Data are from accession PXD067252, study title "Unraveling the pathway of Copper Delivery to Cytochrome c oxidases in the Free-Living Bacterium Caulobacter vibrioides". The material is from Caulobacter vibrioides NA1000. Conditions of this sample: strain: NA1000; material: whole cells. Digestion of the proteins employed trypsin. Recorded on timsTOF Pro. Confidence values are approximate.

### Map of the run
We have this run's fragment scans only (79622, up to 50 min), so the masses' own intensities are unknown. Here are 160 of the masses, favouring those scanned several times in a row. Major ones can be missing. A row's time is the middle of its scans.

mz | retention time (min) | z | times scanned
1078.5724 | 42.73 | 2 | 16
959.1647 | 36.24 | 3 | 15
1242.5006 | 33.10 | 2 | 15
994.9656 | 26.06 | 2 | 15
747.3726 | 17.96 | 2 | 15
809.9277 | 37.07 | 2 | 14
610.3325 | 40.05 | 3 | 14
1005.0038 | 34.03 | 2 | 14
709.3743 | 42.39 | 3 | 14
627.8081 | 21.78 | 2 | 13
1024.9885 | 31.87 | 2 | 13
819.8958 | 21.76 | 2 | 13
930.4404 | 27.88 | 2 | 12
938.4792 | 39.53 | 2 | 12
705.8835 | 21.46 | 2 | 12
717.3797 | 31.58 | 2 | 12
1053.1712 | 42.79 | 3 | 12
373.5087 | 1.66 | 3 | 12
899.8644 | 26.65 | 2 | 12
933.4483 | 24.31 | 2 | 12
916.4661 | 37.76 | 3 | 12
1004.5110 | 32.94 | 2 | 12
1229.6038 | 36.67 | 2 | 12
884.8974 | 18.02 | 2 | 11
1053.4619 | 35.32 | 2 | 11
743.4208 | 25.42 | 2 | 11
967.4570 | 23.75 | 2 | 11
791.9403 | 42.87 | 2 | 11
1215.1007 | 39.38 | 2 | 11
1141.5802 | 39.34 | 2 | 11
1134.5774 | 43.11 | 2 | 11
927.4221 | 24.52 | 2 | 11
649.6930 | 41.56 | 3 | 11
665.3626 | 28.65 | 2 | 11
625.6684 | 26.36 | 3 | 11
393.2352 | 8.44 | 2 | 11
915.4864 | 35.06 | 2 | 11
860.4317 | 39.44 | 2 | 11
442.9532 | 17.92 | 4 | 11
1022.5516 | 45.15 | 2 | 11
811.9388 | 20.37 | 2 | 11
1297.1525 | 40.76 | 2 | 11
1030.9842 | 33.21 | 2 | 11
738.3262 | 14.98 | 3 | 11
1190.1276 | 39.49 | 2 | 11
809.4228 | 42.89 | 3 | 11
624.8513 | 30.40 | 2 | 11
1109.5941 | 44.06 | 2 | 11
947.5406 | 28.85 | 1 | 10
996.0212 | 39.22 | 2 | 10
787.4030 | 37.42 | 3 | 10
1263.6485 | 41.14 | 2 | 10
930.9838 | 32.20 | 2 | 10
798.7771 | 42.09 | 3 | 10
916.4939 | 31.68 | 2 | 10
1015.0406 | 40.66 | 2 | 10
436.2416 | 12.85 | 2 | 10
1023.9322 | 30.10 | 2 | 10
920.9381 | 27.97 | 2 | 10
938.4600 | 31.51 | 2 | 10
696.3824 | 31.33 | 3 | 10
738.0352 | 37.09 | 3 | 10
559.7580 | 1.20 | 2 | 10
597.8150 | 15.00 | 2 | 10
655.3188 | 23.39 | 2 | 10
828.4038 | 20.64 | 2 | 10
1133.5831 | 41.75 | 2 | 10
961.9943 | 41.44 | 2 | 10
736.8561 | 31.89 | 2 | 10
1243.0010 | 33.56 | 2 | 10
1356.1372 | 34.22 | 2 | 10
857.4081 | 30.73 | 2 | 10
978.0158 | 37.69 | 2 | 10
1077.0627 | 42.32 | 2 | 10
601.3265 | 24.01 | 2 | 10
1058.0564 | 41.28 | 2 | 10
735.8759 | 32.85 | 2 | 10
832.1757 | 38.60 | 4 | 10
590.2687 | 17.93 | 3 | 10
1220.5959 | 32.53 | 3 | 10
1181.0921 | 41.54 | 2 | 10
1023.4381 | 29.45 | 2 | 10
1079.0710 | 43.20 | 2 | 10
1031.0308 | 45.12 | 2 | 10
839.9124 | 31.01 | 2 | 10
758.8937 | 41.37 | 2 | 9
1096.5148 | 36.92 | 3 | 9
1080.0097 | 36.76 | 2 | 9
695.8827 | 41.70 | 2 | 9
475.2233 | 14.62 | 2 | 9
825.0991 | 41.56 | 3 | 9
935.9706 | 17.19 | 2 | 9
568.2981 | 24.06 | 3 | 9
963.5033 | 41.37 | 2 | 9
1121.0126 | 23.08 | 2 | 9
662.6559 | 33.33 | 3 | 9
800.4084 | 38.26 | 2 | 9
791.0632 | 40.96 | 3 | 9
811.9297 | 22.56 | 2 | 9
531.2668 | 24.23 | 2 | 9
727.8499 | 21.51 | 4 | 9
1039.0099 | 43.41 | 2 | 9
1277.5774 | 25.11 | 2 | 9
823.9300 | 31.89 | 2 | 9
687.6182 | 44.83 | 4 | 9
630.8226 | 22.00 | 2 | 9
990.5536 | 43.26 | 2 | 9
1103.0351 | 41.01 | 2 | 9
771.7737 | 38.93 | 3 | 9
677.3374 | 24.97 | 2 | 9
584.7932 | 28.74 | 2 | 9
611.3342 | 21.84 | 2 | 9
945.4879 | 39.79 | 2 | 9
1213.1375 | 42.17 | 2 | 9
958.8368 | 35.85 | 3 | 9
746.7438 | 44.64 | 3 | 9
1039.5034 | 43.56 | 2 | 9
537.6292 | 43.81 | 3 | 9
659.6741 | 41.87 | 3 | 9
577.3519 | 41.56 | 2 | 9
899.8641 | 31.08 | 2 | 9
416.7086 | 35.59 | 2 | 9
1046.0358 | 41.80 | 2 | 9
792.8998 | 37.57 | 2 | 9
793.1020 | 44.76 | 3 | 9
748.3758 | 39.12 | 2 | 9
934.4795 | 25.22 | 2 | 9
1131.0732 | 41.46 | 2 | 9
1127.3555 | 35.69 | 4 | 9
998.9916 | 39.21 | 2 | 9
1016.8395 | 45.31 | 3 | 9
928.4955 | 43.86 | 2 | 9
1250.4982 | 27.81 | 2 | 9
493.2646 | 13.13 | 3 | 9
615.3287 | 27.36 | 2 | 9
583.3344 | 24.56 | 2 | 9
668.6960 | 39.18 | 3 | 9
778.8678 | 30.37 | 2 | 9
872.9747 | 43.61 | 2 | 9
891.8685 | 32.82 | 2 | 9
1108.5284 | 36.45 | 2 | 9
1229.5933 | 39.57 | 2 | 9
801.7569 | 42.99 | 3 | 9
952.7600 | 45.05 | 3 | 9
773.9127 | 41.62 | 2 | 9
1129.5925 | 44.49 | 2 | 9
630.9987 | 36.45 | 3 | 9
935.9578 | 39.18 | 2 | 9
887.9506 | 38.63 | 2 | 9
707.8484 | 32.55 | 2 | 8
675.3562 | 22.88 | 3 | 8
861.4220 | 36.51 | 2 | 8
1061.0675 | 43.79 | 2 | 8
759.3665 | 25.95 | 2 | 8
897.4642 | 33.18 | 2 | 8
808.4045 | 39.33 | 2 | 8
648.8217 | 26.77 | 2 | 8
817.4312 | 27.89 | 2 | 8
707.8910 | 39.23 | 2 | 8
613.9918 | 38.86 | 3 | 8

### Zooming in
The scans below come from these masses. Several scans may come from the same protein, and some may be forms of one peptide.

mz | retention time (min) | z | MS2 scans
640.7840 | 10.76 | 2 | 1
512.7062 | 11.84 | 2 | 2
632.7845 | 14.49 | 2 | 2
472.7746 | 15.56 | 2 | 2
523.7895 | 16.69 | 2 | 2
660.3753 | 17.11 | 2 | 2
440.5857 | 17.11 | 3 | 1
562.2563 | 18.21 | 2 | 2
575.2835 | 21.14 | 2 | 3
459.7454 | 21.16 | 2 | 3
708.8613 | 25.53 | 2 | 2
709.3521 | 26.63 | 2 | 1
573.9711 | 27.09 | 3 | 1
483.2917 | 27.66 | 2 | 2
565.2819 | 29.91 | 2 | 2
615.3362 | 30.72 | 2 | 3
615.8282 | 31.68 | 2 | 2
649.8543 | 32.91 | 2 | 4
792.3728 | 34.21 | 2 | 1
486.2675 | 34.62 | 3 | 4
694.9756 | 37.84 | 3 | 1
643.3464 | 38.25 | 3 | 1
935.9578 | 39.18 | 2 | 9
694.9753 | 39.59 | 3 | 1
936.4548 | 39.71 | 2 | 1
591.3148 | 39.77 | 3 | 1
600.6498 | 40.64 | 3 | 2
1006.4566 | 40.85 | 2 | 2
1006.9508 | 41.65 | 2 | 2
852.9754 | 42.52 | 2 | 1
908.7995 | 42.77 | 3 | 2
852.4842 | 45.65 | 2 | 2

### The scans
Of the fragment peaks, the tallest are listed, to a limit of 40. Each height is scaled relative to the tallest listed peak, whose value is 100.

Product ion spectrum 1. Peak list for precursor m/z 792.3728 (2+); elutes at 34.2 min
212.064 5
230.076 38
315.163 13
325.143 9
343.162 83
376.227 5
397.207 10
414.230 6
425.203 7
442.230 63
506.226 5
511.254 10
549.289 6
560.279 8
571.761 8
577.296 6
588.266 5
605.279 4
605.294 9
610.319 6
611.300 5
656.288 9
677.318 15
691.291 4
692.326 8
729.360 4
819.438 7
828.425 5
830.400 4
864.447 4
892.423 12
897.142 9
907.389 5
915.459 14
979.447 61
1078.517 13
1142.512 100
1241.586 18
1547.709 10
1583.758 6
Assigned peaks:
| m/z | ion |
|---|---|
| 549.289 | y4 |
| 892.423 | y7 +VDE |
| 979.447 | y8 +S |
| 1142.512 | y9 +Y |
| 571.761 | y9^2+ |
| 1241.586 | y10 +V |
| 230.076 | b2 +DN |
| 343.162 | b3 +L |
| 442.230 | b4 +V |
| 605.294 | b5 +Y |
| 692.326 | b6 +S |
| 828.425 | y7-CH4SO |
| 915.459 | y8-CH4SO |
| 1078.517 | y9-CH4SO |
| 212.064 | b2-H2O |
| 425.203 | b4-NH3 |
| 588.266 | b5-NH3 |
| 315.163 | a3 |
| 577.296 | a5 |
Proposed peptide: DNLVYSVDEM(+15.99)VQR, confident, 99%
From: Protein translocase subunit SecA (secA, B8H392)

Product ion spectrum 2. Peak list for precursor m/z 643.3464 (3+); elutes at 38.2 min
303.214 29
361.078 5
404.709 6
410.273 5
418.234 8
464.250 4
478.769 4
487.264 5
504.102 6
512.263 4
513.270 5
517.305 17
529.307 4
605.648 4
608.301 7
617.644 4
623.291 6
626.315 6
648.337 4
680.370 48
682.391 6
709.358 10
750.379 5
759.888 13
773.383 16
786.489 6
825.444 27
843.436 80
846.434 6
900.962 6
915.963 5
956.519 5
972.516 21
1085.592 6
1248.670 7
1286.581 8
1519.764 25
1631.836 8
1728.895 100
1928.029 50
Assigned peaks:
| m/z | ion |
|---|---|
| 303.214 | y2 +KR |
| 418.234 | y3 +D |
| 517.305 | y4 +V |
| 680.370 | y5 +Y |
| 843.436 | y6 +Y |
| 956.519 | y7 +L |
| 478.769 | y7^2+ |
| 709.358 | y11^2+ |
| 759.888 | y12^2+ +T |
| 1631.836 | y13 +I |
| 1728.895 | y14 +P |
| 410.273 | b4 |
| 825.444 | b8 |
| 972.516 | b9 +F |
| 1085.592 | b10 +L |
| 1248.670 | b11 +Y |
| 404.709 | b8-NH3^2+ |
| 1928.029 | precursor |
| 626.315 | internal-PITAEN |
Proposed peptide: KAPITAENFLYYVDKR, confident, 99%
From: peptidylprolyl isomerase (CCNA_01030, A0A0H3C5B3)

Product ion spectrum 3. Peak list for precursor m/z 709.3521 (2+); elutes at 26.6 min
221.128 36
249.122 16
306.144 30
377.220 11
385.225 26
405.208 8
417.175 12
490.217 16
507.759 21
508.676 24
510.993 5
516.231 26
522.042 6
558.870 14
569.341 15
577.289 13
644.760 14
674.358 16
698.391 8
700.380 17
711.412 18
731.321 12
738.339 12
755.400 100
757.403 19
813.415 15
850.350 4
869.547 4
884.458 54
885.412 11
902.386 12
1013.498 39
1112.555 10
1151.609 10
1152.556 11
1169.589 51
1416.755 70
Assigned peaks:
| m/z | ion |
|---|---|
| 385.225 | y3 +THK |
| 569.341 | y5 +AI |
| 698.391 | y6 +E |
| 755.400 | y7 +G |
| 884.458 | y8 +E |
| 1013.498 | y9 +Q(+0.98) |
| 1112.555 | y10 +V |
| 1169.589 | y11 +G |
| 249.122 | b2 +TF |
| 306.144 | b3 +G |
| 405.208 | b4 +V |
| 1152.556 | y11-NH3 |
| 902.386 | b9-H2O |
| 221.128 | a2 |
| 377.220 | a4 |
Proposed peptide: TFGVQ(+0.98)EGEAITHK, confident, 99%
From: Protein translocase subunit SecA (secA, B8H392)

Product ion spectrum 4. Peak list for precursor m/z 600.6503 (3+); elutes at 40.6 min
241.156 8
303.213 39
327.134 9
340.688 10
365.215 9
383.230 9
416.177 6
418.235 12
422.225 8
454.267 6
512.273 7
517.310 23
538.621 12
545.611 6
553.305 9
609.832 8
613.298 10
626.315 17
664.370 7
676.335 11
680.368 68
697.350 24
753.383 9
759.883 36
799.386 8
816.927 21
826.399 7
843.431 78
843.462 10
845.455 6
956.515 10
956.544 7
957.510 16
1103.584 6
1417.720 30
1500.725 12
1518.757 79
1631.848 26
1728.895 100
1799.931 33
Relative to scan 2, this peptide measures about 128.09 Da lighter. The peaks in common include scan 2's y3, y4, y5, y6, y7, y12^2+, y13 and y14. Shifted by that mass: scan 2's b8 to 697.350 (b7 here), b10 to 957.510 (b9 here).
Assigned peaks:
| m/z | ion |
|---|---|
| 303.213 | y2 +KR |
| 418.235 | y3 +D |
| 517.310 | y4 +V |
| 680.368 | y5 +Y |
| 340.688 | y5^2+ |
| 843.431 | y6 +Y |
| 422.225 | y6^2+ |
| 956.515 | y7 +L |
| 1103.584 | y8 +F |
| 1417.720 | y11 +AEN |
| 1518.757 | y12 +T |
| 759.883 | y12^2+ |
| 1631.848 | y13 +I |
| 1728.895 | y14 +P |
| 383.230 | b4 |
| 454.267 | b5 +A |
| 697.350 | b7 +EN |
| 957.510 | b9 +FL |
| 1500.725 | y12-H2O |
| 365.215 | b4-H2O |
| 826.399 | b8-H2O |
| 1799.931 | precursor |
| 327.134 | internal-YY |
| 416.177 | internal-TAEN |
| 512.273 | internal-PITAE |
| 626.315 | internal-PITAEN |
Proposed peptide: APITAENFLYYVDKR, confident, 99%
From: peptidylprolyl isomerase (CCNA_01030, A0A0H3C5B3)

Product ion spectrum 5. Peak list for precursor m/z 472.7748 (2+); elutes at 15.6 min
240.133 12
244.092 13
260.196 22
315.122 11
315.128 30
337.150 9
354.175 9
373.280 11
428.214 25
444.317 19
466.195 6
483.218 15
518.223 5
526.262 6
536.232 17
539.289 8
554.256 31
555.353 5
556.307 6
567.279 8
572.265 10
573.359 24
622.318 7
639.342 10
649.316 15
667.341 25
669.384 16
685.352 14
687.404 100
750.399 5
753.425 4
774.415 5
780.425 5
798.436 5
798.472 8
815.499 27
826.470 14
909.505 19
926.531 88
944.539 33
Assigned peaks:
| m/z | ion |
|---|---|
| 260.196 | y2 +LK |
| 373.280 | y3 +I |
| 444.317 | y4 +A |
| 573.359 | y5 +E |
| 687.404 | y6 +N |
| 815.499 | y7 +K |
| 572.265 | b5 |
| 685.352 | b6 +I |
| 798.436 | b7 +L |
| 555.353 | y5-H2O |
| 669.384 | y6-H2O |
| 798.472 | y7-NH3 |
| 240.133 | b2-H2O |
| 354.175 | b3-H2O |
| 483.218 | b4-H2O |
| 554.256 | b5-H2O |
| 667.341 | b6-H2O |
| 780.425 | b7-H2O |
| 944.539 | precursor |
| 244.092 | internal-NE |
| 315.128 | internal-NEA |
| 428.214 | internal-NEAI |
Proposed peptide: EKNEAILK, confident, 99%
From: Protein translocase subunit SecA (secA, B8H392)

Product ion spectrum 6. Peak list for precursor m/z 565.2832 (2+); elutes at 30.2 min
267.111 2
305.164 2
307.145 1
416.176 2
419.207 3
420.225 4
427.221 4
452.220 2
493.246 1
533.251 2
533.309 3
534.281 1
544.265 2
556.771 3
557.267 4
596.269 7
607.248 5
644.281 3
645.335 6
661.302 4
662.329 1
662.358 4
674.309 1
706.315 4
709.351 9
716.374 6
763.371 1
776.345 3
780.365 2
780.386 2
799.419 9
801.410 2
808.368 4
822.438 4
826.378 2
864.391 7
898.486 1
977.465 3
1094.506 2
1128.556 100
Assigned peaks:
| m/z | ion |
|---|---|
| 826.378 | y7 |
| 419.207 | b3 +RFD |
| 533.251 | b5 +GG |
| 661.302 | b6 +Q |
| 808.368 | b7 +F |
| 305.164 | y2-NH3 |
| 452.220 | y3-NH3 |
| 644.281 | b6-NH3 |
| 556.771 | precursor-NH3^2+ |
Proposed peptide: RFDGGQFFR, probable, 90%
From: peptidylprolyl isomerase (CCNA_01030, A0A0H3C5B3)

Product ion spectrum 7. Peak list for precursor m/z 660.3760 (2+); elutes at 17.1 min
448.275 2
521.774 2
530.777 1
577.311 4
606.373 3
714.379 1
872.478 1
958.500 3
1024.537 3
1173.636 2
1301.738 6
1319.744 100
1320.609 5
Assigned peaks:
| m/z | ion |
|---|---|
| 448.275 | y4 |
| 577.311 | y5 +E |
| 714.379 | y6 +H |
| 606.373 | b6 |
| 872.478 | b8 +HE |
| 530.777 | b10^2+ +ST |
| 1173.636 | b11 +L |
| 521.774 | b10-H2O^2+ |
| 1319.744 | precursor |
Proposed peptide: RAPPIAHESTLK, probable, 90%
From: peptidylprolyl isomerase (CCNA_01030, A0A0H3C5B3)

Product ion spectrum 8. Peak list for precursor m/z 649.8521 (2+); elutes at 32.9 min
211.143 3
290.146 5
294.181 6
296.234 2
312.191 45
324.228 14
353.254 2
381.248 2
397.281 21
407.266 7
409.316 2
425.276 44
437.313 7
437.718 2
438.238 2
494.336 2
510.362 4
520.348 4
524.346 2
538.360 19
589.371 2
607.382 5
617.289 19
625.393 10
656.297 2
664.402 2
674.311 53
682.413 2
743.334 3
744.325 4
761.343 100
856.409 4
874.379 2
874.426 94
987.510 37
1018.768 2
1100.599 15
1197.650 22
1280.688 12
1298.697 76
Assigned peaks:
| m/z | ion |
|---|---|
| 290.146 | y2 +DR |
| 617.289 | y5 +PTE |
| 674.311 | y6 +G |
| 761.343 | y7 +S |
| 874.426 | y8 +I |
| 437.718 | y8^2+ |
| 987.510 | y9 +I |
| 1100.599 | y10 +L |
| 1197.650 | y11 +P |
| 312.191 | b3 +TPL |
| 425.276 | b4 +I |
| 538.360 | b5 +I |
| 625.393 | b6 +S |
| 682.413 | b7 +G |
| 656.297 | y6-H2O |
| 743.334 | y7-H2O |
| 856.409 | y8-H2O |
| 294.181 | b3-H2O |
| 407.266 | b4-H2O |
| 520.348 | b5-H2O |
| 607.382 | b6-H2O |
| 664.402 | b7-H2O |
| 397.281 | a4 |
| 510.362 | a5 |
| 1298.697 | precursor |
| 211.143 | internal-PL |
| 324.228 | internal-PLI |
| 437.313 | internal-PLII |
| 524.346 | internal-PLIIS |
Proposed peptide: TPLIISGPTEDR, confident, 99%
From: Protein translocase subunit SecA (secA, B8H392)

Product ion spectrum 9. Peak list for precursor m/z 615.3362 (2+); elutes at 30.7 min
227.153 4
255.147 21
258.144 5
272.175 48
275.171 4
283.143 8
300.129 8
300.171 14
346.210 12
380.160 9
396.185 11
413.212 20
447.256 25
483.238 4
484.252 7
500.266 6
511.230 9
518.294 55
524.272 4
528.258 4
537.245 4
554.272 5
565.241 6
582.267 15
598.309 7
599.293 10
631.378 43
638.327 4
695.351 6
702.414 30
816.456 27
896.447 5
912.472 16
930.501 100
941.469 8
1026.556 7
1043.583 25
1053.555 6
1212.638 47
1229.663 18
Assigned peaks:
| m/z | ion |
|---|---|
| 275.171 | y2 +QK |
| 346.210 | y3 +A |
| 447.256 | y4 +T |
| 518.294 | y5 +A |
| 631.378 | y6 +I |
| 702.414 | y7 +A |
| 816.456 | y8 +N |
| 930.501 | y9 +N |
| 1043.583 | y10 +L |
| 300.171 | b2 +WL |
| 528.258 | b4 +NN |
| 599.293 | b5 +A |
| 258.144 | y2-NH3 |
| 1026.556 | y10-NH3 |
| 511.230 | b4-NH3 |
| 582.267 | b5-NH3 |
| 695.351 | b6-NH3 |
| 272.175 | a2 |
| 1229.663 | precursor |
| 300.129 | internal-NNA |
| 413.212 | internal-LNNA |
Proposed peptide: WLNNAIATAQK, confident, 99%
From: Protein translocase subunit SecA (secA, B8H392)

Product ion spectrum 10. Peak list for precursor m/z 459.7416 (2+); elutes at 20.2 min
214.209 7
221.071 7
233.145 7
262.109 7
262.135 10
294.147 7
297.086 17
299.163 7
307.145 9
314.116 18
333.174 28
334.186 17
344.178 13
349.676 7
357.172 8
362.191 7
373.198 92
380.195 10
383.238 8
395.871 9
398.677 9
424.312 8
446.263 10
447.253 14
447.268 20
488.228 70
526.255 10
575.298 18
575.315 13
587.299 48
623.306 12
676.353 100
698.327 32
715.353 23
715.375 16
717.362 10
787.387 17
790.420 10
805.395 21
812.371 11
Assigned peaks:
| m/z | ion |
|---|---|
| 262.135 | y2 +DK |
| 333.174 | y3 +A |
| 446.263 | y4 +I |
| 575.298 | y5 +E |
| 676.353 | y6 +T |
| 805.395 | y7 +E |
| 344.178 | b3 +LET |
| 787.387 | y7-H2O |
Proposed peptide: LETEIADK, confident, 99%
From: Protein translocase subunit SecA (secA, B8H392)

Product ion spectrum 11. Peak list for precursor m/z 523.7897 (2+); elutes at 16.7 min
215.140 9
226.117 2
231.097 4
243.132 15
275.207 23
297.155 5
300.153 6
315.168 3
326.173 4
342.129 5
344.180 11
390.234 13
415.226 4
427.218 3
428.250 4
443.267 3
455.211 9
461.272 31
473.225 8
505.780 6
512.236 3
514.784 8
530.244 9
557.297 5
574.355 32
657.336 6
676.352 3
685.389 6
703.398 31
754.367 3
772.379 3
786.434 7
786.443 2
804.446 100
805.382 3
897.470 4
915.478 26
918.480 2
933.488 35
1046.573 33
Compared with scan 10, the neutral mass is about 128.10 Da heavier. Recurring here: that scan's b3. Shifted by that mass: scan 10's y2 to 390.234 (y3 here), y3 to 461.272 (y4 here), y4 to 574.355 (y5 here), y5 to 703.398 (y6 here), y6 to 804.446 (y7 here).
Assigned peaks:
| m/z | ion |
|---|---|
| 275.207 | y2 +KK |
| 390.234 | y3 +D |
| 461.272 | y4 +A |
| 574.355 | y5 +I |
| 703.398 | y6 +E |
| 804.446 | y7 +T |
| 933.488 | y8 +E |
| 243.132 | b2 +LE |
| 344.180 | b3 +T |
| 473.225 | b4 +E |
| 657.336 | b6 +IA |
| 772.379 | b7 +D |
| 685.389 | y6-H2O |
| 786.434 | y7-H2O |
| 915.478 | y8-H2O |
| 326.173 | b3-H2O |
| 455.211 | b4-H2O |
| 754.367 | b7-H2O |
| 215.140 | a2 |
| 514.784 | precursor-H2O^2+ |
| 1046.573 | precursor |
| 231.097 | internal-ET |
| 300.153 | internal-IAD |
| 315.168 | internal-ADK |
| 428.250 | internal-IADK |
Proposed peptide: LETEIADKK, confident, 99%
From: Protein translocase subunit SecA (secA, B8H392)

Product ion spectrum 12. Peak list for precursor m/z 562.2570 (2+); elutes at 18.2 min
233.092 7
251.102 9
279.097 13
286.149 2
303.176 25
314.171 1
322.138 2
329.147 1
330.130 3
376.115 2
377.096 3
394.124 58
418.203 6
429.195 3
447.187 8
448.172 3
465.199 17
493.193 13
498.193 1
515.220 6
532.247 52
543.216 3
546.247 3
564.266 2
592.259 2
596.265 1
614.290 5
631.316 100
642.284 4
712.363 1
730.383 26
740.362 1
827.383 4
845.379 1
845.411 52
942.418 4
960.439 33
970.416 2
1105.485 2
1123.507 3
Assigned peaks:
| m/z | ion |
|---|---|
| 303.176 | y2 +QR |
| 418.203 | y3 +D |
| 532.247 | y4 +N |
| 631.316 | y5 +V |
| 730.383 | y6 +V |
| 845.411 | y7 +D |
| 960.439 | y8 +D |
| 279.097 | b2 +YD |
| 394.124 | b3 +D |
| 493.193 | b4 +V |
| 592.259 | b5 +V |
| 286.149 | y2-NH3 |
| 515.220 | y4-NH3 |
| 614.290 | y5-NH3 |
| 942.418 | y8-H2O |
| 376.115 | b3-H2O |
| 251.102 | a2 |
| 465.199 | a4 |
| 564.266 | a5 |
| 1123.507 | precursor |
| 314.171 | internal-DVV |
| 329.147 | internal-VND |
| 330.130 | internal-DDV |
| 429.195 | internal-DDVV |
Proposed peptide: YDDVVNDQR, confident, 99%
From: Protein translocase subunit SecA (secA, B8H392)

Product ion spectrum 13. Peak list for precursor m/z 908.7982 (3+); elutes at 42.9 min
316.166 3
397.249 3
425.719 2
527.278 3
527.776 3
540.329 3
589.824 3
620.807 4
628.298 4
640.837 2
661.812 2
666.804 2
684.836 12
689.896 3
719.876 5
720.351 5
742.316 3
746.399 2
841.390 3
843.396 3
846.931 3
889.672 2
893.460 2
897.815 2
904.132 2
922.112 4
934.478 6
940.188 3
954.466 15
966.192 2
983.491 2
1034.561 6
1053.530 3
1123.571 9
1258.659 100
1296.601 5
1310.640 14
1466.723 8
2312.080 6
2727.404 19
Assigned peaks:
| m/z | ion |
|---|---|
| 720.351 | y7 |
| 934.478 | y9 +TI |
| 1258.659 | y13 |
| 742.316 | b6 |
| 841.390 | b7 +V |
| 954.466 | b8 +I |
| 1053.530 | b9 +V |
| 527.278 | b9^2+ |
| 1310.640 | b12 +ADA |
| 1466.723 | b14 +GV |
| 527.776 | b9^2+ iso1 |
Proposed peptide: FHEQEAVIVADAGVPGAVTIATNMAGR, probable, 90%
From: Protein translocase subunit SecA (secA, B8H392)

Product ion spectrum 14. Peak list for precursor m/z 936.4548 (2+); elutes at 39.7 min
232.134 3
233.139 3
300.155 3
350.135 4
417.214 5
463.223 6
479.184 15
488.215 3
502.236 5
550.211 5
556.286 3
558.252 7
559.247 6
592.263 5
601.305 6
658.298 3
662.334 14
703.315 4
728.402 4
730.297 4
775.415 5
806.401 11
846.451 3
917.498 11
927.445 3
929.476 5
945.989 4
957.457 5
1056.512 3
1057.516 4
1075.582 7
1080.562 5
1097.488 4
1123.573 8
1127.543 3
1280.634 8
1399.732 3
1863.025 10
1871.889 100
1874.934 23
Assigned peaks:
| m/z | ion |
|---|---|
| 662.334 | y6 |
| 775.415 | y7 +L |
| 846.451 | y8 +A |
| 917.498 | y9 +A |
| 1080.562 | y10 +Y |
| 1280.634 | y12 +AE |
| 300.155 | b3 +IN(+0.98)A |
| 463.223 | b4 +Y |
| 592.263 | b5 +E |
| 1097.488 | b10 |
| 927.445 | precursor-H2O^2+ |
| 1871.889 | precursor |
| 350.135 | internal-N(+0.98)AY |
Proposed peptide: IN(+0.98)AYEAEYAALSDEALK, probable, 95%
From: Protein translocase subunit SecA (secA, B8H392)

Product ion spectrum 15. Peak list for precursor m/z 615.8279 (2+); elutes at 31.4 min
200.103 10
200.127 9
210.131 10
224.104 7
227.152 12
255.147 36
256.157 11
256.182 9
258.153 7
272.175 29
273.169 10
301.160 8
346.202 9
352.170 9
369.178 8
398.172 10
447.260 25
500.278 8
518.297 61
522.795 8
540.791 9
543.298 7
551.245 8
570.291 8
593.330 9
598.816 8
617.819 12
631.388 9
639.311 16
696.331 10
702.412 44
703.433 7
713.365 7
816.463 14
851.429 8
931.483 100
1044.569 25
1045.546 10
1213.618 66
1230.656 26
Against scan 9, the neutral mass is about 0.98 Da heavier. Recurring here: that scan's y3, y4, y5, y6, y7 and y8. Moved by the same mass: scan 9's y9 to 931.483, y10 to 1044.569.
Assigned peaks:
| m/z | ion |
|---|---|
| 346.202 | y3 +AQK |
| 447.260 | y4 +T |
| 518.297 | y5 +A |
| 631.388 | y6 +I |
| 702.412 | y7 +A |
| 816.463 | y8 +N |
| 931.483 | y9 +N(+0.98) |
| 1044.569 | y10 +L |
| 522.795 | y10^2+ |
| 713.365 | b6 |
| 500.278 | y5-H2O |
| 398.172 | b3-NH3 |
| 696.331 | b6-NH3 |
| 272.175 | a2 |
| 1230.656 | precursor |
| 200.103 | internal-AQ |
Proposed peptide: WLN(+0.98)NAIATAQK, confident, 98%
From: Protein translocase subunit SecA (secA, B8H392)

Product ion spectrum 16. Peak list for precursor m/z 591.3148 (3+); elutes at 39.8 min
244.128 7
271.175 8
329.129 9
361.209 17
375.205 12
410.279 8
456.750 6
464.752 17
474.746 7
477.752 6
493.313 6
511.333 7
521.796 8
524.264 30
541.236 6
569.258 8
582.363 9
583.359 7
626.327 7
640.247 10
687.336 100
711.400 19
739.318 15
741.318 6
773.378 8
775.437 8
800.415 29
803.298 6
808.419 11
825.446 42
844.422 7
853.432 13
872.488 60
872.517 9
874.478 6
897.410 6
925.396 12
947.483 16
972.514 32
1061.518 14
Against scan 2, the neutral mass is about 156.09 Da lighter. Recurring here: scan 2's b4, b8 and b9. Shifted by that mass: scan 2's y4 to 361.209 (y3 here), y5 to 524.264 (y4 here), y6 to 687.336 (y5 here), y7 to 800.415 (y6 here).
Assigned peaks:
| m/z | ion |
|---|---|
| 361.209 | y3 +VDK |
| 524.264 | y4 +Y |
| 687.336 | y5 +Y |
| 800.415 | y6 +L |
| 947.483 | y7 +F |
| 1061.518 | y8 +N |
| 410.279 | b4 |
| 511.333 | b5 +T |
| 582.363 | b6 +A |
| 711.400 | b7 +E |
| 825.446 | b8 +N |
| 972.514 | b9 +F |
| 244.128 | y2-H2O |
| 493.313 | b5-H2O |
| 808.419 | b8-NH3 |
| 477.752 | b9-H2O^2+ |
| 375.205 | internal-NFL |
Proposed peptide: KAPITAENFLYYVDK, confident, 99%
From: peptidylprolyl isomerase (CCNA_01030, A0A0H3C5B3)

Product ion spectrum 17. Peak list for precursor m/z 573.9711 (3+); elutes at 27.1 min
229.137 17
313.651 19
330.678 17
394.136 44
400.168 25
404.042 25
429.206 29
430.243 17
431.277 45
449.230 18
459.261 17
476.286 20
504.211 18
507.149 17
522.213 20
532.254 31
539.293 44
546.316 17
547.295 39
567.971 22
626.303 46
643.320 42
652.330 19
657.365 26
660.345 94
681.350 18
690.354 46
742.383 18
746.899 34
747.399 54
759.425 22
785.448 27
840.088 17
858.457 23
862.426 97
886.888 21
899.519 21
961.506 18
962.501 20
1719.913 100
Assigned peaks:
| m/z | ion |
|---|---|
| 431.277 | y3 +QRK |
| 660.345 | y5 +ND |
| 330.678 | y5^2+ |
| 759.425 | y6 +V |
| 626.303 | y10^2+ |
| 690.354 | y11^2+ +K |
| 746.899 | y12^2+ +L |
| 747.399 | b6 |
| 862.426 | b7 +D |
| 961.506 | b8 +V |
| 643.320 | y5-NH3 |
| 742.383 | y6-NH3 |
| 681.350 | y11-H2O^2+ |
| 567.971 | precursor-H2O^3+ |
| 1719.913 | precursor |
| 962.501 | b8 iso1 |
Proposed peptide: NLLKYDDVVNDQRK, confident, 99%
From: Protein translocase subunit SecA (secA, B8H392)

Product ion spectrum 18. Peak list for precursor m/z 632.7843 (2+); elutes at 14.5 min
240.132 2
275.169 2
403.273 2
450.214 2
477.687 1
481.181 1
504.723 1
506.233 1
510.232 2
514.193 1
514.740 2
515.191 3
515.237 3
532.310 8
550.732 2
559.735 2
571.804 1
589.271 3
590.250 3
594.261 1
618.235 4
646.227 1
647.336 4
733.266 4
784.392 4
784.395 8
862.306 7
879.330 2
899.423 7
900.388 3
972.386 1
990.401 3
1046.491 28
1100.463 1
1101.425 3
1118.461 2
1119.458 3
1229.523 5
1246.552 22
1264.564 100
Assigned peaks:
| m/z | ion |
|---|---|
| 275.169 | y2 +QK |
| 403.273 | y3 +K |
| 532.310 | y4 +E |
| 647.336 | y5 +D |
| 784.395 | y6 +H |
| 899.423 | y7 +D |
| 450.214 | y7^2+ |
| 1046.491 | y8 +F |
| 589.271 | y9^2+ +M |
| 481.181 | b4 |
| 618.235 | b5 +H |
| 733.266 | b6 +D |
| 862.306 | b7 +E |
| 990.401 | b8 +K |
| 1118.461 | b9 +Q |
| 559.735 | b9^2+ |
| 514.740 | y8-H2O^2+ |
| 515.237 | y8-NH3^2+ |
| 972.386 | b8-H2O |
| 1101.425 | b9-NH3 |
| 550.732 | b9-H2O^2+ |
| 1264.564 | precursor |
| 510.232 | internal-HDEK |
| 515.191 | internal-FDHD |
| 1119.458 | b9 iso1 |
Proposed peptide: SMFDHDEKQK, confident, 99%
From: Protein translocase subunit SecA (secA, B8H392)

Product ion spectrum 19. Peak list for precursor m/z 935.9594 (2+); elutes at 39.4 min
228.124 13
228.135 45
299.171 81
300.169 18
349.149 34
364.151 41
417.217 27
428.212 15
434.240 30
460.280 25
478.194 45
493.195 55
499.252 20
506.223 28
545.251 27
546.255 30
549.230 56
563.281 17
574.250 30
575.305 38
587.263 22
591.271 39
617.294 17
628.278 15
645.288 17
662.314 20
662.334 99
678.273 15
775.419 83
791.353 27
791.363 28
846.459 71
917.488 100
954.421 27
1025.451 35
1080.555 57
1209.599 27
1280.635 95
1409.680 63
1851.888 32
Against scan 14, this peptide measures about 0.99 Da lighter. Shared peaks include scan 14's y6, y7, y8, y9, y10 and y12. Shifted by that mass: scan 14's b3 to 299.171, b5 to 591.271.
Assigned peaks:
| m/z | ion |
|---|---|
| 460.280 | y4 |
| 575.305 | y5 +D |
| 662.334 | y6 +S |
| 775.419 | y7 +L |
| 846.459 | y8 +A |
| 917.488 | y9 +A |
| 1080.555 | y10 +Y |
| 1280.635 | y12 +AE |
| 1409.680 | y13 +E |
| 228.135 | b2 +IN |
| 299.171 | b3 +A |
| 591.271 | b5 +YE |
| 662.314 | b6 +A |
| 791.353 | b7 +E |
| 954.421 | b8 +Y |
| 1025.451 | b9 +A |
| 1209.599 | b11 +AL |
| 574.250 | b5-NH3 |
| 645.288 | b6-NH3 |
| 563.281 | a5 |
| 349.149 | internal-NAY |
| 364.151 | internal-AYE |
| 478.194 | internal-NAYE |
| 493.195 | internal-YEAE |
Proposed peptide: INAYEAEYAALSDEALK, confident, 99%
From: Protein translocase subunit SecA (secA, B8H392)

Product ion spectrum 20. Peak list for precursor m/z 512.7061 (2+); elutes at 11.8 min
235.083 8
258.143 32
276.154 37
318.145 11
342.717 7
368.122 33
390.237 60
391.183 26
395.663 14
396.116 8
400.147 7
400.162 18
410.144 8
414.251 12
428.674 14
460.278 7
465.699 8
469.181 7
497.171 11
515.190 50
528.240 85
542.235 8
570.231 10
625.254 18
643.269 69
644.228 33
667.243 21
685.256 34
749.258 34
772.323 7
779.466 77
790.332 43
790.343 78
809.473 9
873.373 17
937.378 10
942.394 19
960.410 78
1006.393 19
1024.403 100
Assigned peaks:
| m/z | ion |
|---|---|
| 276.154 | y2 +EK |
| 391.183 | y3 +D |
| 528.240 | y4 +H |
| 643.269 | y5 +D |
| 790.332 | y6 +F |
| 937.378 | y7 +M(+15.99) |
| 469.181 | y7^2+ |
| 497.171 | b4 |
| 749.258 | b6 +HD |
| 258.143 | y2-H2O |
| 625.254 | y5-H2O |
| 772.323 | y6-H2O |
| 873.373 | y7-CH4SO |
| 318.145 | b3-CH4SO |
| 570.231 | b5-CH4SO |
| 685.256 | b6-CH4SO |
| 1024.403 | precursor |
| 368.122 | internal-DHD |
| 400.162 | internal-FDH |
| 515.190 | internal-FDHD |
Proposed peptide: SM(+15.99)FDHDEK, confident, 99%
From: Protein translocase subunit SecA (secA, B8H392)

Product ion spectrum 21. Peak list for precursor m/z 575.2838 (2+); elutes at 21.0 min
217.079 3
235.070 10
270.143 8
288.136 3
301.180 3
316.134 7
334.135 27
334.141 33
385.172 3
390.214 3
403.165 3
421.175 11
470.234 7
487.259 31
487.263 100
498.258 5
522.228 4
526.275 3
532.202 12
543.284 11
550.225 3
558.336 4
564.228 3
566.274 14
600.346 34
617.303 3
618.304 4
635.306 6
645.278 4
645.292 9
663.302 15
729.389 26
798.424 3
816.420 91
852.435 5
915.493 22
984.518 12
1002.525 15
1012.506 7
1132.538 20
Assigned peaks:
| m/z | ion |
|---|---|
| 390.214 | y3 +TNR |
| 487.263 | y4 +P |
| 600.346 | y5 +I |
| 729.389 | y6 +E |
| 816.420 | y7 +S |
| 915.493 | y8 +V |
| 1002.525 | y9 +S |
| 334.141 | b3 +M(+15.99)SV |
| 421.175 | b4 +S |
| 663.302 | b6 +EI |
| 470.234 | y4-NH3 |
| 984.518 | y9-H2O |
| 270.143 | b3-CH4SO |
| 316.134 | b3-H2O |
| 403.165 | b4-H2O |
| 532.202 | b5-H2O |
| 645.292 | b6-H2O |
| 635.306 | a6 |
| 543.284 | precursor-CH4SO^2+ |
| 566.274 | precursor-H2O^2+ |
Proposed peptide: M(+15.99)SVSEIPTNR, confident, 99%
From: Protein translocase subunit SecA (secA, B8H392)

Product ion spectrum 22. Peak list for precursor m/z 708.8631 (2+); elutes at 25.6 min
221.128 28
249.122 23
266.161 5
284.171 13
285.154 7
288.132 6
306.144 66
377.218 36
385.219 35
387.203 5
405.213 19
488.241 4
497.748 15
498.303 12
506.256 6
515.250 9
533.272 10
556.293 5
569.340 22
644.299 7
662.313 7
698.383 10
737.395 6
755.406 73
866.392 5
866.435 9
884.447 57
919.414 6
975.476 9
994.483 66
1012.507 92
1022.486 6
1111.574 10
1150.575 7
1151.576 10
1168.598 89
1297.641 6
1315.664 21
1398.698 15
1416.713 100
Against scan 3, the neutral mass is about 0.98 Da lighter. The peaks in common include that scan's b2, b3, b4, y3, y5, y6, y7 and y8. Shifted by that mass: scan 3's y9 to 1012.507, y10 to 1111.574, y11 to 1168.598.
Assigned peaks:
| m/z | ion |
|---|---|
| 284.171 | y2 +HK |
| 385.219 | y3 +T |
| 498.303 | y4 +I |
| 569.340 | y5 +A |
| 698.383 | y6 +E |
| 755.406 | y7 +G |
| 884.447 | y8 +E |
| 1012.507 | y9 +Q |
| 1111.574 | y10 +V |
| 556.293 | y10^2+ |
| 1168.598 | y11 +G |
| 1315.664 | y12 +F |
| 249.122 | b2 +TF |
| 306.144 | b3 +G |
| 405.213 | b4 +V |
| 533.272 | b5 +Q |
| 662.313 | b6 +E |
| 919.414 | b9 +GEA |
| 266.161 | y2-H2O |
| 737.395 | y7-H2O |
| 866.435 | y8-H2O |
| 497.748 | y9-H2O^2+ |
| 1150.575 | y11-H2O |
| 1151.576 | y11-NH3 |
| 1297.641 | y12-H2O |
| 288.132 | b3-H2O |
| 387.203 | b4-H2O |
| 644.299 | b6-H2O |
| 221.128 | a2 |
| 377.218 | a4 |
| 1416.713 | precursor |
| 285.154 | internal-GVQ |
Proposed peptide: TFGVQEGEAITHK, confident, 99%
From: Protein translocase subunit SecA (secA, B8H392)

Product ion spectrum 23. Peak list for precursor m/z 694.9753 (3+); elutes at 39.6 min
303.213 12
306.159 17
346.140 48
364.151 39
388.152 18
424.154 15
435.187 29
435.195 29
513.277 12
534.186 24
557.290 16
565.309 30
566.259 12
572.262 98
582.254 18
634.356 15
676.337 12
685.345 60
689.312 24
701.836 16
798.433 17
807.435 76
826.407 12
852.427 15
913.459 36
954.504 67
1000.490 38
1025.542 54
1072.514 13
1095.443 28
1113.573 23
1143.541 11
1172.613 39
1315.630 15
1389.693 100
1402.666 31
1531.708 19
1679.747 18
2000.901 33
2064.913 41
Assigned peaks:
| m/z | ion |
|---|---|
| 306.159 | y2 +MR |
| 572.262 | y4 +HE |
| 685.345 | y5 +I |
| 798.433 | y6 +I |
| 913.459 | y7 +D |
| 1000.490 | y8 +S |
| 1113.573 | y9 +L |
| 557.290 | y9^2+ |
| 1315.630 | y11 +SD |
| 1402.666 | y12 +S |
| 701.836 | y12^2+ |
| 1531.708 | y13 +E |
| 388.152 | b3-NH3 |
| 424.154 | internal-EFM(+15.99) |
Proposed peptide: QEFM(+15.99)ESSDLSDIIHEMR, confident, 99%
From: Protein translocase subunit SecA (secA, B8H392)
Likely co-fragmented peptide: DTFAFIEFDRK, charge 2, m/z 694.85; its peaks: y2 303.213, b3 364.151, b4 435.187, y4 565.309, b5 582.254, y6 807.435, y7 954.504, y8 1025.542, y9 1172.613

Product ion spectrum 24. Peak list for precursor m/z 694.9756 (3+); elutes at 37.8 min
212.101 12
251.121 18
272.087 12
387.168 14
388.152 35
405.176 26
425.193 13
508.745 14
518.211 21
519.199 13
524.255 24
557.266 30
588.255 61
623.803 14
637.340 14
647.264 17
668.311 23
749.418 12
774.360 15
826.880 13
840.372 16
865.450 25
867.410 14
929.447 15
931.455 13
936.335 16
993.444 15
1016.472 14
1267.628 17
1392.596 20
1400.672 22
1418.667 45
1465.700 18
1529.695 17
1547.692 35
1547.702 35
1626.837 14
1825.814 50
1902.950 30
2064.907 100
Assigned peaks:
| m/z | ion |
|---|---|
| 588.255 | y4 |
| 929.447 | y7 +DII |
| 1016.472 | y8 +S |
| 508.745 | y8^2+ |
| 1418.667 | y12 |
| 1547.702 | y13 +E |
| 774.360 | y13^2+ |
| 1825.814 | y15 +FM |
| 405.176 | b3 +QEF |
| 524.255 | y4-CH4SO |
| 637.340 | y5-CH4SO |
| 865.450 | y7-CH4SO |
| 1267.628 | y11-CH4SO |
| 1400.672 | y12-H2O |
| 1529.695 | y13-H2O |
| 387.168 | b3-H2O |
| 388.152 | b3-NH3 |
| 518.211 | b4-H2O |
| 519.199 | b4-NH3 |
| 936.335 | b8-H2O |
Proposed peptide: QEFMESSDLSDIIHEM(+15.99)R, probable, 90%
From: Protein translocase subunit SecA (secA, B8H392)

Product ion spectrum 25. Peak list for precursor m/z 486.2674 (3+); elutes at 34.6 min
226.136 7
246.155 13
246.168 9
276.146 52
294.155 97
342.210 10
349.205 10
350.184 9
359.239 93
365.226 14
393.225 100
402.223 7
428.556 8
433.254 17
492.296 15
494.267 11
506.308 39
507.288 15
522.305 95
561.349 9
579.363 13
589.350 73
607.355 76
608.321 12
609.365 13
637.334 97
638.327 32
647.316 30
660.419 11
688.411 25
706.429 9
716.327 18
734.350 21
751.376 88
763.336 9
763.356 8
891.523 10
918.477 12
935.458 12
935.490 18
Assigned peaks:
| m/z | ion |
|---|---|
| 246.155 | y2 +AR |
| 359.239 | y3 +L |
| 522.305 | y4 +Y |
| 637.334 | y5 +D |
| 751.376 | y6 +N |
| 294.155 | b3 +GVH |
| 393.225 | b4 +V |
| 506.308 | b5 +I |
| 607.355 | b6 +T |
| 706.429 | b7 +V |
| 935.490 | b9 +ND |
| 342.210 | y3-NH3 |
| 734.350 | y6-NH3 |
| 276.146 | b3-H2O |
| 589.350 | b6-H2O |
| 688.411 | b7-H2O |
| 402.223 | b8-NH3^2+ |
| 918.477 | b9-NH3 |
| 365.226 | a4 |
| 579.363 | a6 |
Proposed peptide: GVHVITVNDYLAR, confident, 99%
From: Protein translocase subunit SecA (secA, B8H392)

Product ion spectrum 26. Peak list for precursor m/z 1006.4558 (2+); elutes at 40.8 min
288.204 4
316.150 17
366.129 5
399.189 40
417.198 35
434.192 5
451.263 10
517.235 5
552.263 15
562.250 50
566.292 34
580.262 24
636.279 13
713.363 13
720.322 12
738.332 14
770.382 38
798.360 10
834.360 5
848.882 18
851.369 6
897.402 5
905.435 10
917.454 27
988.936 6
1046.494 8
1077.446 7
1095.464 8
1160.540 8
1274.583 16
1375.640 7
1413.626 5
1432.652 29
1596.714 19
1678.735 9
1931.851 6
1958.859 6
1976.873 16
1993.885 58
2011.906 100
Assigned peaks:
| m/z | ion |
|---|---|
| 288.204 | y2 +LR |
| 451.263 | y3 +Y |
| 566.292 | y4 +D |
| 713.363 | y5 +F |
| 770.382 | y6 +G |
| 917.454 | y7 +F |
| 1046.494 | y8 +E |
| 1160.540 | y9 +N |
| 1274.583 | y10 +N |
| 1375.640 | y11 +T |
| 1432.652 | y12 +G |
| 798.360 | y13^2+ +Y |
| 848.882 | y14^2+ +T |
| 905.435 | y15^2+ +I |
| 316.150 | b3 +SDI |
| 417.198 | b4 +T |
| 580.262 | b5 +Y |
| 738.332 | b7 +GT |
| 1095.464 | b10 +NNE |
| 1678.735 | y14-H2O |
| 399.189 | b4-H2O |
| 562.250 | b5-H2O |
| 720.322 | b7-H2O |
| 834.360 | b8-H2O |
| 1077.446 | b10-H2O |
| 552.263 | a5 |
| 2011.906 | precursor |
Proposed peptide: SDITYGTNNEFGFDYLR, confident, 99%
From: Protein translocase subunit SecA (secA, B8H392)

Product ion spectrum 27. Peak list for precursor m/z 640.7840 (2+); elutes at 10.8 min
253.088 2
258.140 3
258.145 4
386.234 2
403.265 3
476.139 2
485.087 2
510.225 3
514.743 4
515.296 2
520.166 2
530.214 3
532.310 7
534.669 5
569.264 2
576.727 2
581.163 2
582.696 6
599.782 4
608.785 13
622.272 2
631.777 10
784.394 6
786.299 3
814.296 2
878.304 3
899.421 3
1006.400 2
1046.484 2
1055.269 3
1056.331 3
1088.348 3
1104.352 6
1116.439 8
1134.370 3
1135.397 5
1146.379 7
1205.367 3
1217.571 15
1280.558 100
Relative to scan 18, this peptide measures about 16.00 Da heavier. Recurring here: scan 18's y3, y4, y6, y7 and y8. Shifted by that mass: scan 18's b7 to 878.304, b8 to 1006.400.
Assigned peaks:
| m/z | ion |
|---|---|
| 403.265 | y3 +KQK |
| 532.310 | y4 +E |
| 784.394 | y6 +HD |
| 899.421 | y7 +D |
| 1046.484 | y8 +F |
| 878.304 | b7 |
| 1006.400 | b8 +K |
| 258.145 | y2-NH3 |
| 386.234 | y3-NH3 |
| 514.743 | y8-H2O^2+ |
| 814.296 | b7-CH4SO |
| 1116.439 | b9-H2O |
| 608.785 | precursor-CH4SO^2+ |
| 631.777 | precursor-H2O^2+ |
| 1280.558 | precursor |
Proposed peptide: SM(+15.99)FDHDEKQK, confident, 99%
From: Protein translocase subunit SecA (secA, B8H392)

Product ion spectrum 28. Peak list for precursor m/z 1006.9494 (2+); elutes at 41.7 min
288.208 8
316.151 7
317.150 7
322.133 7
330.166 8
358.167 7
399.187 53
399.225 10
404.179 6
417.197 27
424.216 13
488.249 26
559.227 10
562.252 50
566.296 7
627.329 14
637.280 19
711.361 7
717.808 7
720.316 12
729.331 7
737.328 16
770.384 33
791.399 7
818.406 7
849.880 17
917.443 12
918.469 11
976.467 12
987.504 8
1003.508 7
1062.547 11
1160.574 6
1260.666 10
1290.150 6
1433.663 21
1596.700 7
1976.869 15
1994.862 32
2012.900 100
Assigned peaks:
| m/z | ion |
|---|---|
| 288.208 | y2 +LR |
| 566.296 | y4 +DY |
| 770.384 | y6 +GF |
| 917.443 | y7 +F |
| 1596.700 | y13 |
| 316.151 | b3 +SDI |
| 417.197 | b4 +T |
| 637.280 | b6 +YG |
| 399.187 | b4-H2O |
| 562.252 | b5-H2O |
| 720.316 | b7-H2O |
| 2012.900 | precursor |
| 330.166 | internal-DIT |
Proposed peptide: SDITYGTNN(+0.98)EFGFDYLR, possible, 50%; or SDITYGTN(+0.98)NEFGFDYLR, possible, 40%
Too few site-determining ions to place the modification firmly.
From: Protein translocase subunit SecA (secA, B8H392)

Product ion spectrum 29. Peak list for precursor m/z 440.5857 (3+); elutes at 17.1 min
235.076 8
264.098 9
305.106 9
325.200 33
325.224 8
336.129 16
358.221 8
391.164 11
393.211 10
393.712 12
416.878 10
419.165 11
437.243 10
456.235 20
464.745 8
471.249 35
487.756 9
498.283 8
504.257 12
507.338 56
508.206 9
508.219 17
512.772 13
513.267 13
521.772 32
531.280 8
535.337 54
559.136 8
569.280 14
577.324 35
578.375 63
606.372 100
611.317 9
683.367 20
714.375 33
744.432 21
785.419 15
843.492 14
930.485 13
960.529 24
The same neutral mass as scan 7, at another charge and at about the same time. Shared peaks include that scan's b6, y5 and y6.
Assigned peaks:
| m/z | ion |
|---|---|
| 577.324 | y5 |
| 714.375 | y6 +H |
| 785.419 | y7 +A |
| 393.211 | y7^2+ |
| 498.283 | y9^2+ +PI |
| 325.200 | b3 +RAP |
| 535.337 | b5 +PI |
| 606.372 | b6 +A |
| 471.249 | b9-H2O^2+ |
| 521.772 | b10-H2O^2+ |
Proposed peptide: RAPPIAHESTLK, probable, 90%
From: peptidylprolyl isomerase (CCNA_01030, A0A0H3C5B3)

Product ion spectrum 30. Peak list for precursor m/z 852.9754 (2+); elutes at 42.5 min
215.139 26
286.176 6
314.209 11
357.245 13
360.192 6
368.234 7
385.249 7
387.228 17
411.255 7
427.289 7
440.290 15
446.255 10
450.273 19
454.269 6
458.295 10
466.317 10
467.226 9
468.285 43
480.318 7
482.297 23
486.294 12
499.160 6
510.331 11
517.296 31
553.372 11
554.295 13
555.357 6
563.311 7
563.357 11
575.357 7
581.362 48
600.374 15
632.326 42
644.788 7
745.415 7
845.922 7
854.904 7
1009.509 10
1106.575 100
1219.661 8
Assigned peaks:
| m/z | ion |
|---|---|
| 446.255 | y4 |
| 517.296 | y5 +A |
| 632.326 | y6 +N(+0.98) |
| 745.415 | y7 +L |
| 1009.509 | y9 +TY |
| 1106.575 | y10 +P |
| 1219.661 | y11 +L |
| 215.139 | b2 +TL |
| 314.209 | b3 +V |
| 385.249 | b4 +A |
| 486.294 | b5 +T |
| 468.285 | b5-H2O |
| 581.362 | b6-H2O |
| 458.295 | a5 |
| 286.176 | internal-ATL |
Proposed peptide: TLVATLPTYLN(+0.98)ALEGK, confident, 99%
From: Protein translocase subunit SecA (secA, B8H392)

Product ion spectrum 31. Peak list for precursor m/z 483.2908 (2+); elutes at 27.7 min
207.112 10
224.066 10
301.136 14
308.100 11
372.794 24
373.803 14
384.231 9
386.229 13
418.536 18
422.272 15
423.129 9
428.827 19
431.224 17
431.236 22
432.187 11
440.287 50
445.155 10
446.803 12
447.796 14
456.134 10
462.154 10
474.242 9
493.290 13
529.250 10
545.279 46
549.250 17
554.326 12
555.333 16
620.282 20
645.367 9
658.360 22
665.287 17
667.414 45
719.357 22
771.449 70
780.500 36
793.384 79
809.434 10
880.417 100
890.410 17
Assigned peaks:
| m/z | ion |
|---|---|
| 440.287 | y4 |
| 554.326 | y5 +N |
| 667.414 | y6 +L |
| 780.500 | y7 +I |
Proposed peptide: GQILNPPVK, confident, 99%
From: peptidylprolyl isomerase (CCNA_01030, A0A0H3C5B3)

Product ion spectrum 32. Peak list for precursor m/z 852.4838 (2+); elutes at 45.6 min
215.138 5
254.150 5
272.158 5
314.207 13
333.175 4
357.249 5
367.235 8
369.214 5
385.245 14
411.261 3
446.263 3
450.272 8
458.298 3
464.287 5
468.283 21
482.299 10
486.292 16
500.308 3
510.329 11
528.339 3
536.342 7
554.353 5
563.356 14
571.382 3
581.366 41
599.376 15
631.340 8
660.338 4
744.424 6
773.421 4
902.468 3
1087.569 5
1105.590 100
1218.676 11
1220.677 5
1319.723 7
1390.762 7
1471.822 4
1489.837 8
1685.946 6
Against scan 30, the neutral mass is about 0.98 Da lighter. Shared peaks include that scan's b2, b3, b4, b5 and y4. Moved by the same mass: that scan's y6 to 631.340, y7 to 744.424, y10 to 1105.590, y11 to 1218.676.
Assigned peaks:
| m/z | ion |
|---|---|
| 333.175 | y3 +EGK |
| 446.263 | y4 +L |
| 631.340 | y6 +NA |
| 744.424 | y7 +L |
| 1105.590 | y10 +PTY |
| 1218.676 | y11 +L |
| 1319.723 | y12 +T |
| 1390.762 | y13 +A |
| 1489.837 | y14 +V |
| 215.138 | b2 +TL |
| 314.207 | b3 +V |
| 385.245 | b4 +A |
| 486.292 | b5 +T |
| 599.376 | b6 +L |
| 1087.569 | y10-H2O |
| 1471.822 | y14-H2O |
| 367.235 | b4-H2O |
| 468.283 | b5-H2O |
| 581.366 | b6-H2O |
| 357.249 | a4 |
| 458.298 | a5 |
| 571.382 | a6 |
| 660.338 | internal-PTYLNA |
Proposed peptide: TLVATLPTYLNALEGK, confident, 99%
From: Protein translocase subunit SecA (secA, B8H392)

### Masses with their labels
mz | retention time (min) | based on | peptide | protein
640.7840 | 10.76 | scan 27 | SM(+15.99)FDHDEKQK | secA
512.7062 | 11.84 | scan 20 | SM(+15.99)FDHDEK | secA
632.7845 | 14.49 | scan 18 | SMFDHDEKQK | secA
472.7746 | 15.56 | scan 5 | EKNEAILK | secA
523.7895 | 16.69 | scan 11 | LETEIADKK | secA
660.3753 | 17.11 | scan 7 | RAPPIAHESTLK | peptidylprolyl isomerase (A0A0H3C5B3)
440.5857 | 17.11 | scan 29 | RAPPIAHESTLK | peptidylprolyl isomerase (A0A0H3C5B3)
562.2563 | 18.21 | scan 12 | YDDVVNDQR | secA
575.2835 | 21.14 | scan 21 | M(+15.99)SVSEIPTNR | secA
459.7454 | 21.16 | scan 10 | LETEIADK | secA
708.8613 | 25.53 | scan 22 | TFGVQEGEAITHK | secA
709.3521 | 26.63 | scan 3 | TFGVQ(+0.98)EGEAITHK | secA
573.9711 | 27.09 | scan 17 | NLLKYDDVVNDQRK | secA
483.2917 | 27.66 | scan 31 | GQILNPPVK | peptidylprolyl isomerase (A0A0H3C5B3)
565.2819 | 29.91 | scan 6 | RFDGGQFFR | peptidylprolyl isomerase (A0A0H3C5B3)
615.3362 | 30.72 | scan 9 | WLNNAIATAQK | secA
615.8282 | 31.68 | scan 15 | WLN(+0.98)NAIATAQK | secA
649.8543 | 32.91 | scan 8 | TPLIISGPTEDR | secA
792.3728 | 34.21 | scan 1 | DNLVYSVDEM(+15.99)VQR | secA
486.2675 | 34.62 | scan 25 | GVHVITVNDYLAR | secA
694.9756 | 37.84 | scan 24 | QEFMESSDLSDIIHEM(+15.99)R | secA
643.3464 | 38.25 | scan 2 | KAPITAENFLYYVDKR | peptidylprolyl isomerase (A0A0H3C5B3)
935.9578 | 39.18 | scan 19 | INAYEAEYAALSDEALK | secA
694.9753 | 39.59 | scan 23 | QEFM(+15.99)ESSDLSDIIHEMR | secA
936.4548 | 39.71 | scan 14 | IN(+0.98)AYEAEYAALSDEALK | secA
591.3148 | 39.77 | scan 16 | KAPITAENFLYYVDK | peptidylprolyl isomerase (A0A0H3C5B3)
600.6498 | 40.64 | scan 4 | APITAENFLYYVDKR | peptidylprolyl isomerase (A0A0H3C5B3)
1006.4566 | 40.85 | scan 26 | SDITYGTNNEFGFDYLR | secA
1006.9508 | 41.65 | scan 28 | SDITYGTNN(+0.98)EFGFDYLR (site uncertain) | secA
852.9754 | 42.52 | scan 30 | TLVATLPTYLN(+0.98)ALEGK | secA
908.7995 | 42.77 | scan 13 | FHEQEAVIVADAGVPGAVTIATNMAGR | secA
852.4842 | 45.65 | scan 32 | TLVATLPTYLNALEGK | secA

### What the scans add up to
- Scans 1, 3, 5, 8, 9, 10, 11, 12, 13, 14, 15, 17, 18, 19, 20, 21, 22, 23, 24, 25, 26, 27, 28, 30 and 32: 18 peptides of Protein translocase subunit SecA (secA, B8H392). These scans cover residues 27-43, 108-136, 171-200, 220-231, 250-259, 397-406, 423-430, 483-509, 549-557, 621-644, 656-669 and 676-692 of its 923 residues.
- Scans 2, 4, 6, 7, 16, 29 and 31: 6 peptides of peptidylprolyl isomerase (CCNA_01030, A0A0H3C5B3). These scans cover residues 53-77, 100-111 and 190-198 of its 205 residues.